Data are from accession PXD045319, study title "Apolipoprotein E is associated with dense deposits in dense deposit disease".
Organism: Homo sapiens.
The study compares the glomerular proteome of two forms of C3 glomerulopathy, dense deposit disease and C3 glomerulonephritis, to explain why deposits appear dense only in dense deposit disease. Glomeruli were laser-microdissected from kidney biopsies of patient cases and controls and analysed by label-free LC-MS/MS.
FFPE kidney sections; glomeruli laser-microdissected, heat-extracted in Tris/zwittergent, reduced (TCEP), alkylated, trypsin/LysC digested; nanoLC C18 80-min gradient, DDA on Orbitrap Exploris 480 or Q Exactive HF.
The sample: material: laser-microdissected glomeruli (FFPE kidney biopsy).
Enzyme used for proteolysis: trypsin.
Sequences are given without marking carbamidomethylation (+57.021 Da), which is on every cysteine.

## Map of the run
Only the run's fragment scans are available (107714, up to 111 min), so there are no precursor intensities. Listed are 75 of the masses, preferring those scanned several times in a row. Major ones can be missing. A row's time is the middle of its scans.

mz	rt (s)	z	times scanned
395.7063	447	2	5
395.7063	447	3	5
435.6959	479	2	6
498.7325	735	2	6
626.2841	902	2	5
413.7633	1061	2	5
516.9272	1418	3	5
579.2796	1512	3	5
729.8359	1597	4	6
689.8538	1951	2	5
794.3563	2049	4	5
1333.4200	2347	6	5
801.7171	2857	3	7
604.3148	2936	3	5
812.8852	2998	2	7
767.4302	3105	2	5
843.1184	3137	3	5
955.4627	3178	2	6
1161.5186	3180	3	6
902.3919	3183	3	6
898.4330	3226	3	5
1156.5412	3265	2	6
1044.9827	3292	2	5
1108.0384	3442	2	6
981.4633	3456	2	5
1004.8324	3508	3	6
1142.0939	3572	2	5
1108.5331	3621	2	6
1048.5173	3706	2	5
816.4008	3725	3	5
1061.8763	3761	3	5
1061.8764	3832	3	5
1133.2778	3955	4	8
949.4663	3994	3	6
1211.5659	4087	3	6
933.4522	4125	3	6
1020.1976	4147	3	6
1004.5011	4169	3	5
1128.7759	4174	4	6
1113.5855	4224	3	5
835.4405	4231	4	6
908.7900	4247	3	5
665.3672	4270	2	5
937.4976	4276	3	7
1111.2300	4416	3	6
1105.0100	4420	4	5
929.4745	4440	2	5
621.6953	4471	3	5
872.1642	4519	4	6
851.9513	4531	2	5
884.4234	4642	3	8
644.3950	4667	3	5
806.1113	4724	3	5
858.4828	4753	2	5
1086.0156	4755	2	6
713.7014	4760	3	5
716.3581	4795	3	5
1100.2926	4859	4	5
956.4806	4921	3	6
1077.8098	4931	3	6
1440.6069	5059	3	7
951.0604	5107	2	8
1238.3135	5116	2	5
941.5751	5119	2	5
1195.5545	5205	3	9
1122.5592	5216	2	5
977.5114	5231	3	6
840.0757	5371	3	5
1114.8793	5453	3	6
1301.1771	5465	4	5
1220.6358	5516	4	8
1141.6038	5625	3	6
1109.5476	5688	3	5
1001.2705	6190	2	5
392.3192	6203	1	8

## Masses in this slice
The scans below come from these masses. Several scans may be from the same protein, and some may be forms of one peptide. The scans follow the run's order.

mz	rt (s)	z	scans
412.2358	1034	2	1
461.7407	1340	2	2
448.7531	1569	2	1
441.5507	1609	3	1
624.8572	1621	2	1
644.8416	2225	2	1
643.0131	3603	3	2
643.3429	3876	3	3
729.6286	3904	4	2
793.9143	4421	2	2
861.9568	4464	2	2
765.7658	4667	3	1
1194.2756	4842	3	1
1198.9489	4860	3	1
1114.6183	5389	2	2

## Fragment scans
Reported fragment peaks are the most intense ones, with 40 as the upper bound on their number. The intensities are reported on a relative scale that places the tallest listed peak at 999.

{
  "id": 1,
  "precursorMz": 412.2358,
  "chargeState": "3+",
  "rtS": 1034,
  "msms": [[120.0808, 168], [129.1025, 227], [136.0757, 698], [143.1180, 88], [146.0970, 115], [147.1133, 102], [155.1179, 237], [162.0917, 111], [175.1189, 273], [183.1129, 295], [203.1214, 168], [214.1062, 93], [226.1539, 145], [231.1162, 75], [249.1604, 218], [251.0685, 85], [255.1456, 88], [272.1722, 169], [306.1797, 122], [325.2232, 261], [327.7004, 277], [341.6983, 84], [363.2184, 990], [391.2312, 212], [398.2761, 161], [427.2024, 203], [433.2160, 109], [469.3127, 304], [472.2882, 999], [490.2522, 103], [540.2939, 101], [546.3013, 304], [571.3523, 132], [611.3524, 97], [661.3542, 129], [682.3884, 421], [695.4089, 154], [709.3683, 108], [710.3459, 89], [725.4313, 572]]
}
Likeliest peptide: K(+14.02)GLVGPELHDR
Match confidence: 0.25
Ion assignments: 175.1189 -> y1, 183.1129 -> b2-17, 214.1062 -> y3^2, 226.1539 -> b5-18^2, 427.2024 -> y3, 469.3127 -> b5, 540.2939 -> y4, 695.4089 -> b7

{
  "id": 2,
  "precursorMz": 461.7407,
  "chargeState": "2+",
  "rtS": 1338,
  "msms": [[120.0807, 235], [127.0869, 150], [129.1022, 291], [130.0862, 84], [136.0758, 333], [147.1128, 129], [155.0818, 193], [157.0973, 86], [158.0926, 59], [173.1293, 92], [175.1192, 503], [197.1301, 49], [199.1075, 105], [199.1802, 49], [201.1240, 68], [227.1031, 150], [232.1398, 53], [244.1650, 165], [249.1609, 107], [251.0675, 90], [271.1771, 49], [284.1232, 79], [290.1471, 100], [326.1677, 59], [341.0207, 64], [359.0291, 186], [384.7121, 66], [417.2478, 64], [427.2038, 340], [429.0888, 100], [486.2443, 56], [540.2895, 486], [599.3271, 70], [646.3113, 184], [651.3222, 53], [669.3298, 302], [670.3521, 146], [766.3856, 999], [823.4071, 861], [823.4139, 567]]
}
Likeliest peptide: VGPELHDR
Match confidence: 0.99
Ion assignments: 127.0869 -> int(GP-28), 129.1022 -> a2, 155.0818 -> int(GP), 157.0973 -> b2, 158.0926 -> y1-17, 175.1192 -> y1, 199.1075 -> int(PE-28), 227.1031 -> int(PE), 284.1232 -> int(GPE), 290.1471 -> y2, 326.1677 -> y5-18^2, 427.2038 -> y3, 540.2895 -> y4, 651.3222 -> y5-18, 669.3298 -> y5, 766.3856 -> y6, 823.4071 -> y7

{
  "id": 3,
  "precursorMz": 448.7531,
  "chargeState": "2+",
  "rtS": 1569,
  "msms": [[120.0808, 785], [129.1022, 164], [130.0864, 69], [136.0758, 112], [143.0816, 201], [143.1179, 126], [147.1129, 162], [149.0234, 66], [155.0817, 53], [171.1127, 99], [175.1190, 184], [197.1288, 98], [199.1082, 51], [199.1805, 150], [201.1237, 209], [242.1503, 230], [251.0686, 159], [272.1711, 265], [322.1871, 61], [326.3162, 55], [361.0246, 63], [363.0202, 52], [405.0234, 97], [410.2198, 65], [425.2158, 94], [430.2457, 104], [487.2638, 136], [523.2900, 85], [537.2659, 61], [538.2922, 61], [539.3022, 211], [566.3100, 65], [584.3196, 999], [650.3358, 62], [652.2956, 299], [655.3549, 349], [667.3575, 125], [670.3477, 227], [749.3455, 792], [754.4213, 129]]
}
Likeliest peptide: AAVAPGPWK
Match confidence: 0.99
Ion assignments: 129.1022 -> y1-18, 130.0864 -> y1-17, 143.0816 -> b2, 147.1129 -> y1, 242.1503 -> b3, 430.2457 -> y3, 487.2638 -> y4, 584.3196 -> y5, 655.3549 -> y6, 754.4213 -> y7

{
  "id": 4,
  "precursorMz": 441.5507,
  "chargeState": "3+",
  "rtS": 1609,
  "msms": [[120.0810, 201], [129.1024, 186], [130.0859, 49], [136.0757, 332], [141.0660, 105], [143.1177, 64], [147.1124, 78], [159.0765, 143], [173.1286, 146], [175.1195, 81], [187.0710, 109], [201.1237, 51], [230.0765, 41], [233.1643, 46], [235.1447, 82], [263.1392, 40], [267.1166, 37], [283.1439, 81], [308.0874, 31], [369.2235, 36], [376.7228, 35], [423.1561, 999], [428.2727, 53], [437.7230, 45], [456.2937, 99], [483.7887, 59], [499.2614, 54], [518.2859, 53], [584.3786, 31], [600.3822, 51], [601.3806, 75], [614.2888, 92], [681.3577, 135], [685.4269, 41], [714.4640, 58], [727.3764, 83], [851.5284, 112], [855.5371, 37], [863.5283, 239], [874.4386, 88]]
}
Likeliest peptide: GEVYFIDHNTK
Match confidence: 0.99
Ion assignments: 120.0810 -> immonium F, 129.1024 -> y1-18, 130.0859 -> y1-17, 136.0757 -> immonium Y, 147.1124 -> y1, 159.0765 -> a2, 187.0710 -> b2, 437.7230 -> y7^2, 499.2614 -> y4, 614.2888 -> y5, 727.3764 -> y6, 874.4386 -> y7

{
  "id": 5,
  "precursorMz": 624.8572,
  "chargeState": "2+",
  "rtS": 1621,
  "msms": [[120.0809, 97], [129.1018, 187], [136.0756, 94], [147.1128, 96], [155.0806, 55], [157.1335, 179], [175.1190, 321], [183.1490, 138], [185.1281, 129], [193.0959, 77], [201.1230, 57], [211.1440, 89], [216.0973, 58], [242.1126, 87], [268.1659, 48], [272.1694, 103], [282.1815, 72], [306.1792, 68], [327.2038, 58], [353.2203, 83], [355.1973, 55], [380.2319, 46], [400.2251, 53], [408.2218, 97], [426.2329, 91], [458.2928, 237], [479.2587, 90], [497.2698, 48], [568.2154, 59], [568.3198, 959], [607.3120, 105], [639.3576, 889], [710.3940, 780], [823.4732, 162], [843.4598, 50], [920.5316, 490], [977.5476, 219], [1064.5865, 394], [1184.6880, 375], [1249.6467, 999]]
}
Likeliest peptide: LASGPLAAPAQPR
Match confidence: 0.99
Ion assignments: 155.0806 -> int(GP), 157.1335 -> a2, 175.1190 -> y1, 183.1490 -> int(PL-28), 185.1281 -> b2, 211.1440 -> int(PL), 216.0973 -> int(ASG), 242.1126 -> int(SGP), 268.1659 -> int(GPL), 272.1694 -> y2, 282.1815 -> int(PLA), 353.2203 -> int(PLAA), 355.1973 -> int(SGPL), 400.2251 -> y3, 408.2218 -> b5-18, 426.2329 -> b5, 568.3198 -> y5, 639.3576 -> y6, 710.3940 -> y7, 823.4732 -> y8, 920.5316 -> y9, 977.5476 -> b11, 1064.5865 -> y11

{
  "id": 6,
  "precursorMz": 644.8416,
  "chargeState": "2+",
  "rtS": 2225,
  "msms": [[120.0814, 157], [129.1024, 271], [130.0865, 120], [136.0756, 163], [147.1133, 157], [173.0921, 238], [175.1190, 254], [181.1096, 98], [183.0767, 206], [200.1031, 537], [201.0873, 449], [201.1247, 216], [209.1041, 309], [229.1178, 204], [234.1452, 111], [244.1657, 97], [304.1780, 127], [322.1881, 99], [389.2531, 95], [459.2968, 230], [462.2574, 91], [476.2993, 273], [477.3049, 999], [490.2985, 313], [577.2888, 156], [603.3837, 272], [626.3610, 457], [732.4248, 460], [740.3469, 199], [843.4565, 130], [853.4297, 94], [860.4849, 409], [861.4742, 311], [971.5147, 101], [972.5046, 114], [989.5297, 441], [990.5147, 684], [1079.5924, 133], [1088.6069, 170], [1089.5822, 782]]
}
Likeliest peptide: AQ(+0.98)VEQELTTLR
Match confidence: 0.35
Not ruled out: AQVEQ(+0.98)ELTTLR 0.15
Ion assignments (first sequence): 173.0921 -> a2, 175.1190 -> y1, 183.0767 -> b2-18, 201.0873 -> b2, 389.2531 -> y3, 490.2985 -> y4, 603.3837 -> y5, 732.4248 -> y6, 843.4565 -> y7-17, 860.4849 -> y7, 971.5147 -> y8-18, 972.5046 -> y8-17, 989.5297 -> y8, 1088.6069 -> y9

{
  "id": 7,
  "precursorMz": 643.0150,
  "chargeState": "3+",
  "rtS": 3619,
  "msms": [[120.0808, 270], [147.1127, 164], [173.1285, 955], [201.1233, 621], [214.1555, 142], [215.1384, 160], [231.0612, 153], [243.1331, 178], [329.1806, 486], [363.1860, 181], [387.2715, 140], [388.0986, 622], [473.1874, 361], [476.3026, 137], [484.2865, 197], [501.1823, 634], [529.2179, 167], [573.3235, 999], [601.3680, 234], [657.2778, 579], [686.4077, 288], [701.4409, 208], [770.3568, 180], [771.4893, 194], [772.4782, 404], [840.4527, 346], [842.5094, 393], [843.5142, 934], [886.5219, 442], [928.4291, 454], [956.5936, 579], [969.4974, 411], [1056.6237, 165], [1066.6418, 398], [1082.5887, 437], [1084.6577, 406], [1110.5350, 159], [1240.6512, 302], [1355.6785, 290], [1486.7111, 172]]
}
Likeliest peptide: CRPDQLTGLSLLPLSEK
Match confidence: 0.99
Ion assignments: 147.1127 -> y1, 363.1860 -> y3, 529.2179 -> b4, 573.3235 -> y5, 657.2778 -> b5, 686.4077 -> y6, 770.3568 -> b6, 886.5219 -> y8, 928.4291 -> b8, 1056.6237 -> y10, 1110.5350 -> b10-18

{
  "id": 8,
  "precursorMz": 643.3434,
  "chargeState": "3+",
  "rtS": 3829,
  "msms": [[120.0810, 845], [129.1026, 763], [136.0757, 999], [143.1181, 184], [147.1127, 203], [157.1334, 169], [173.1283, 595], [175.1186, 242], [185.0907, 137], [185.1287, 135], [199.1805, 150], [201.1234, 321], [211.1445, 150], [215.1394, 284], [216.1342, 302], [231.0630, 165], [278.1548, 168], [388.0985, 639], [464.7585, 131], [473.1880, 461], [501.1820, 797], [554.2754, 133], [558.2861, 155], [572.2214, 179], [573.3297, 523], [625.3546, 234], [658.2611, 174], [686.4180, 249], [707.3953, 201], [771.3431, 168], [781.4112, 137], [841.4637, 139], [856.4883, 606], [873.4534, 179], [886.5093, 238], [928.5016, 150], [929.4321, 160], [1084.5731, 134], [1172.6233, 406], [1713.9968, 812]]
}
Compared with scan 7, this peptide measures about 0.99 Da heavier. The peaks in common include that scan's y1, y5, y6 and y8. Shifted by that mass: scan 7's b5 to 658.2611, b6 to 771.3431, b8 to 929.4321.
Likeliest peptide: CR(+0.98)PDQLTGLSLLPLSEK
Match confidence: 0.65
Not ruled out: CRPDQ(+0.98)LTGLSLLPLSEK 0.20
Ion assignments (first sequence): 129.1026 -> y1-18, 147.1127 -> y1, 573.3297 -> y5, 658.2611 -> b5, 686.4180 -> y6, 771.3431 -> b6, 886.5093 -> y8, 929.4321 -> b8

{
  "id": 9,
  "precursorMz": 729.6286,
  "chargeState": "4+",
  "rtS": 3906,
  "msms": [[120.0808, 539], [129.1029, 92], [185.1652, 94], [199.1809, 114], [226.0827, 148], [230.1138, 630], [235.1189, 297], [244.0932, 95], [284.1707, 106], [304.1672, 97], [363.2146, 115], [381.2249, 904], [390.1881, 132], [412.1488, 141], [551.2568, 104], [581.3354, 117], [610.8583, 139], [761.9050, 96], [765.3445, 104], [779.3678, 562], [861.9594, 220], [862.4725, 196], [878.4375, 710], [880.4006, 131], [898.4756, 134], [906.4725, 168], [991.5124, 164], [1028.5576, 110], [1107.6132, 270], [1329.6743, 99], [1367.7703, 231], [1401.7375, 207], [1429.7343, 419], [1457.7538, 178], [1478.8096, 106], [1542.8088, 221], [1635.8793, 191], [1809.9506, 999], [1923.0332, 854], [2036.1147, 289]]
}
Likeliest peptide: ENEGFGFVIISSLNRPESGSTITVPHK
Match confidence: 0.90
Ion assignments: 120.0808 -> immonium F, 129.1029 -> y1-18, 226.0827 -> b2-18, 235.1189 -> int(PH), 244.0932 -> b2, 284.1707 -> y2, 304.1672 -> int(GFV), 363.2146 -> y3-18, 381.2249 -> y3, 412.1488 -> b4-18, 581.3354 -> y5, 761.9050 -> y14^2, 861.9594 -> y16^2, 1635.8793 -> y15, 1809.9506 -> y17, 1923.0332 -> y18, 2036.1147 -> y19

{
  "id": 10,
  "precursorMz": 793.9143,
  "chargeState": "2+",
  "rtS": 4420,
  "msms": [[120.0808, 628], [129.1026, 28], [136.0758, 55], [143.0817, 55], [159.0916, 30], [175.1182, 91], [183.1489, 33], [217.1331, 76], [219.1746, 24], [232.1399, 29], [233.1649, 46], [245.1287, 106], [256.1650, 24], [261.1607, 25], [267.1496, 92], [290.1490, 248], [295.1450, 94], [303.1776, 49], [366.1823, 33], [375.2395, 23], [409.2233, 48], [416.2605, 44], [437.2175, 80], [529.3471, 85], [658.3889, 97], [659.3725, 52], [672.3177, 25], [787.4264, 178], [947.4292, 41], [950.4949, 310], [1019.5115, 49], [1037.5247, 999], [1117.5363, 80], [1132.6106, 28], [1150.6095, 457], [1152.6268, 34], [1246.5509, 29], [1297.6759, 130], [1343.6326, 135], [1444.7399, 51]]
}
Likeliest peptide: AAFFLSYEELLQR
Match confidence: 0.99
Ion assignments: 120.0808 -> immonium F, 136.0758 -> immonium Y, 143.0817 -> b2, 175.1182 -> y1, 233.1649 -> int(FL-28), 261.1607 -> int(FL), 267.1496 -> int(FF-28), 290.1490 -> b3, 295.1450 -> int(FF), 303.1776 -> y2, 366.1823 -> int(AFF), 409.2233 -> a4, 416.2605 -> y3, 437.2175 -> b4, 529.3471 -> y4, 658.3889 -> y5, 787.4264 -> y6, 950.4949 -> y7, 1019.5115 -> y8-18, 1037.5247 -> y8, 1132.6106 -> y9-18, 1150.6095 -> y9, 1297.6759 -> y10, 1444.7399 -> y11

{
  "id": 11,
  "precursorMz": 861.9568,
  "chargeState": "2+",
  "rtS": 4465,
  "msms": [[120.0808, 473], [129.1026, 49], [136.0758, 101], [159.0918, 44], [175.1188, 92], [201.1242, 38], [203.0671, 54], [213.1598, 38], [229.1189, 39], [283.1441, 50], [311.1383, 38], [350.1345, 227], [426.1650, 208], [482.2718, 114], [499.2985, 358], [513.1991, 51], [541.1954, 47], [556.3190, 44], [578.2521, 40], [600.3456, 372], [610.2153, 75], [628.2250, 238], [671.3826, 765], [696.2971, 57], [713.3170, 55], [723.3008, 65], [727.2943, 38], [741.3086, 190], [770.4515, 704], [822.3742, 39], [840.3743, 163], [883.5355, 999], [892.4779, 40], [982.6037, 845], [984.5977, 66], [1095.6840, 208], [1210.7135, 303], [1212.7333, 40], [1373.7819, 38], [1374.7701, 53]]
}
Likeliest peptide: SDFYDIVLVATPLNR
Match confidence: 0.99
Ion assignments: 120.0808 -> immonium F, 136.0758 -> immonium Y, 175.1188 -> y1, 201.1242 -> int(DI-28), 203.0671 -> b2, 213.1598 -> int(IV), 229.1189 -> int(DI), 283.1441 -> int(FY-28), 311.1383 -> int(FY), 350.1345 -> b3, 426.1650 -> int(DFY), 482.2718 -> y4-17, 499.2985 -> y4, 513.1991 -> b4, 541.1954 -> int(DFYD), 600.3456 -> y5, 610.2153 -> b5-18, 628.2250 -> b5, 671.3826 -> y6, 713.3170 -> a6, 723.3008 -> b6-18, 741.3086 -> b6, 770.4515 -> y7, 822.3742 -> b7-18, 840.3743 -> b7, 883.5355 -> y8, 982.6037 -> y9, 1095.6840 -> y10, 1210.7135 -> y11, 1373.7819 -> y12

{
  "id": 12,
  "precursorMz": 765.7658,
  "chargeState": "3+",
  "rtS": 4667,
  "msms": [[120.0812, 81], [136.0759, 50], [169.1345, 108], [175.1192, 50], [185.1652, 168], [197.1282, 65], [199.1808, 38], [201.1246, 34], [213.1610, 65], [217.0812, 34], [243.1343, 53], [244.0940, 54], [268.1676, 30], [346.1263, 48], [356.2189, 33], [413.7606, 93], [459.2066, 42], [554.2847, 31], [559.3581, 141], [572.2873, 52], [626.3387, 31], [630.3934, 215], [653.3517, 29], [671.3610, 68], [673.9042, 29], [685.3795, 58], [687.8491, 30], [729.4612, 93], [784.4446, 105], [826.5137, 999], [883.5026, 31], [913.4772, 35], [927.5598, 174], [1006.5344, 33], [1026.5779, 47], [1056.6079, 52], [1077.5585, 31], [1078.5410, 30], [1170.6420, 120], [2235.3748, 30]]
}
Likeliest peptide: LVSEELLLEVNETPVAGLTIR
Match confidence: 0.99
Ion assignments: 169.1345 -> int(PV-28), 175.1192 -> y1, 185.1652 -> a2, 197.1282 -> int(PV), 213.1610 -> b2, 217.0812 -> int(SE), 243.1343 -> int(EL), 244.0940 -> int(NE), 268.1676 -> int(PVA), 346.1263 -> int(SEE), 356.2189 -> int(ELL), 413.7606 -> y8^2, 459.2066 -> int(SEEL), 559.3581 -> y5, 630.3934 -> y6, 653.3517 -> b6-18, 671.3610 -> b6, 729.4612 -> y7, 784.4446 -> b7, 826.5137 -> y8, 927.5598 -> y9, 1026.5779 -> b9, 1056.6079 -> y10, 1170.6420 -> y11

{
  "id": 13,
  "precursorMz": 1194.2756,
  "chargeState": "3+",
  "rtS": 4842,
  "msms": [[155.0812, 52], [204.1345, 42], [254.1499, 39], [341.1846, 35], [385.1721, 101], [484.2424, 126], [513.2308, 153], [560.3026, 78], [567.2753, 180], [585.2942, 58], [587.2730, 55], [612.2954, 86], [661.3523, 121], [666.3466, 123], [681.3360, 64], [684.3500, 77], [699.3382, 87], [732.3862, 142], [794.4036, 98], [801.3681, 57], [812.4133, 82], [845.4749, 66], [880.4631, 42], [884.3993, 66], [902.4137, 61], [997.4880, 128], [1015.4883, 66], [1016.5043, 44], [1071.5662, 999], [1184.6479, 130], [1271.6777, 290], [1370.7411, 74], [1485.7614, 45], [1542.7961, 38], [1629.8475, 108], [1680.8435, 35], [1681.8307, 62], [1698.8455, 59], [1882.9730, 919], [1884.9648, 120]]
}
Likeliest peptide: GEETGIDVTLPTGEVTVPGVSGDVSLPEIATGGLEGK
Match confidence: 0.90
Ion assignments: 155.0812 -> int(PG), 204.1345 -> y2, 254.1499 -> int(VPG), 385.1721 -> int(PTGE), 484.2424 -> int(PTGEV), 513.2308 -> int(PGVSGD), 560.3026 -> y6, 587.2730 -> b6, 661.3523 -> y7, 732.3862 -> y8, 801.3681 -> b8, 845.4749 -> y9, 884.3993 -> b9-18, 902.4137 -> b9, 997.4880 -> b10-18, 1015.4883 -> b10, 1071.5662 -> y11, 1184.6479 -> y12, 1271.6777 -> y13, 1370.7411 -> y14, 1485.7614 -> y15, 1542.7961 -> y16, 1629.8475 -> y17, 1680.8435 -> b17-18, 1698.8455 -> b17, 1882.9730 -> y20

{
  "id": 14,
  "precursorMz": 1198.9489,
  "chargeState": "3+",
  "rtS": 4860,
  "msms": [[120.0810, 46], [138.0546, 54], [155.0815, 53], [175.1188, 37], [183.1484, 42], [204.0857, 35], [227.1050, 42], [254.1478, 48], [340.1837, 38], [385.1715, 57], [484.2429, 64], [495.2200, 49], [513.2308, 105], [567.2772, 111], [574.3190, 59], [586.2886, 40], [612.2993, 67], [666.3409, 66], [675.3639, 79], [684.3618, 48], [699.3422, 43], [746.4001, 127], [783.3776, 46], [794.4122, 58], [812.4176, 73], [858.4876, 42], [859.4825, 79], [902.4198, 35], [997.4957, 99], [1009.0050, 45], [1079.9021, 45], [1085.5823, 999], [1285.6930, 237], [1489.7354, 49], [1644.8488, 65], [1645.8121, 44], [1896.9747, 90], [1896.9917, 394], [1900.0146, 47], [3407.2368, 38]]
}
Likeliest peptide: GEETGIDVTLPTGEVTVPGVSGDVSLPEIATGGLE(+14.02)GK
Match confidence: 0.30
Not ruled out: GEETGIDVTLPTGEVTVPGVSGDVSLPEIATGGLEGK(+14.02) 0.10
Ion assignments (first sequence): 155.0815 -> int(PG), 254.1478 -> int(VPG), 340.1837 -> int(LPE), 385.1715 -> int(PTGE), 513.2308 -> int(PGVSGD), 574.3190 -> y6, 675.3639 -> y7, 684.3618 -> y14-17^2, 746.4001 -> y8, 859.4825 -> y9, 902.4198 -> b9, 997.4957 -> b10-18, 1085.5823 -> y11, 1285.6930 -> y13, 1896.9917 -> y20

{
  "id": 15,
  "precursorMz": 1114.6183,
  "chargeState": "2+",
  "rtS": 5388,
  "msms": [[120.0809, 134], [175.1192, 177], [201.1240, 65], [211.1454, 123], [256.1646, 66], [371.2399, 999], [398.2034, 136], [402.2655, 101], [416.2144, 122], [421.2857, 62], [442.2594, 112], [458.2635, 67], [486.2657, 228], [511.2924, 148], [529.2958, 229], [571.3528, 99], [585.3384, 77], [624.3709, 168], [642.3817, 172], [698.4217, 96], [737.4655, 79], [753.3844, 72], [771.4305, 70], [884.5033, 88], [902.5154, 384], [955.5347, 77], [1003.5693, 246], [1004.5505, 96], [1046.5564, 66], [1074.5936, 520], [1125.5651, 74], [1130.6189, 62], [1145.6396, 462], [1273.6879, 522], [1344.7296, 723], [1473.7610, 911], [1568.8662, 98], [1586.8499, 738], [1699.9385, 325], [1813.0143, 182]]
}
Likeliest peptide: ATTAALLLEAQAATGFLVDPVR
Match confidence: 0.99
Ion assignments: 120.0809 -> immonium F, 175.1192 -> y1, 256.1646 -> int(AAL), 371.2399 -> y3, 398.2034 -> b5-18, 416.2144 -> b5, 486.2657 -> y4, 511.2924 -> b6-18, 529.2958 -> b6, 585.3384 -> y5, 624.3709 -> b7-18, 642.3817 -> b7, 698.4217 -> y6, 737.4655 -> b8-18, 884.5033 -> b9, 902.5154 -> y8, 955.5347 -> b10, 1003.5693 -> y9, 1074.5936 -> y10, 1145.6396 -> y11, 1273.6879 -> y12, 1344.7296 -> y13, 1473.7610 -> y14, 1568.8662 -> y15-18, 1586.8499 -> y15, 1699.9385 -> y16, 1813.0143 -> y17

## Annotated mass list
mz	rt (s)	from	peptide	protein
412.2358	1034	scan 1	K(+14.02)GLVGPELHDR (only a guess)	PLEC, if the peptide is right
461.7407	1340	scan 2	VGPELHDR	PLEC
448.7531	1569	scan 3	AAVAPGPWK	MAGI2
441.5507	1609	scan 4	GEVYFIDHNTK	MAGI2 (or a close relative)
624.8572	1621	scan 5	LASGPLAAPAQPR	ARHGEF17
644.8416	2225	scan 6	AQ(+0.98)VEQELTTLR (only a guess)	PLEC, if the peptide is right
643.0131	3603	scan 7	CRPDQLTGLSLLPLSEK	PLEC
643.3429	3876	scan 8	CR(+0.98)PDQLTGLSLLPLSEK (site uncertain)	PLEC
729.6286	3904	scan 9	ENEGFGFVIISSLNRPESGSTITVPHK	MAGI2
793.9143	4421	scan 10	AAFFLSYEELLQR	ITIH5
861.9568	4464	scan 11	SDFYDIVLVATPLNR	PCYOX1
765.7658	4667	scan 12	LVSEELLLEVNETPVAGLTIR	MAGI2
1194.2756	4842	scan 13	GEETGIDVTLPTGEVTVPGVSGDVSLPEIATGGLEGK	AHNAK
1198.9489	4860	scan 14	GEETGIDVTLPTGEVTVPGVSGDVSLPEIATGGLE(+14.02)GK (only a guess)	AHNAK, if the peptide is right
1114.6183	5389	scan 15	ATTAALLLEAQAATGFLVDPVR	PLEC

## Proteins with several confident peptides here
- Scans 2, 7, 8 and 15: 3 peptides of Plectin (PLEC, Q15149). These scans cover residues 3336-3352, 3519-3540 and 3890-3897 of its 4684 residues. Scans 1 and 6 may belong here too.
- Scans 3, 4, 9 and 12: 4 peptides of Membrane-associated guanylate kinase, WW and PDZ domain-containing protein 2 (MAGI2, Q86UL8). These scans cover residues 60-80, 316-326, 927-953 and 1427-1435 of its 1455 residues. 1 of the peptides could also come from a close relative.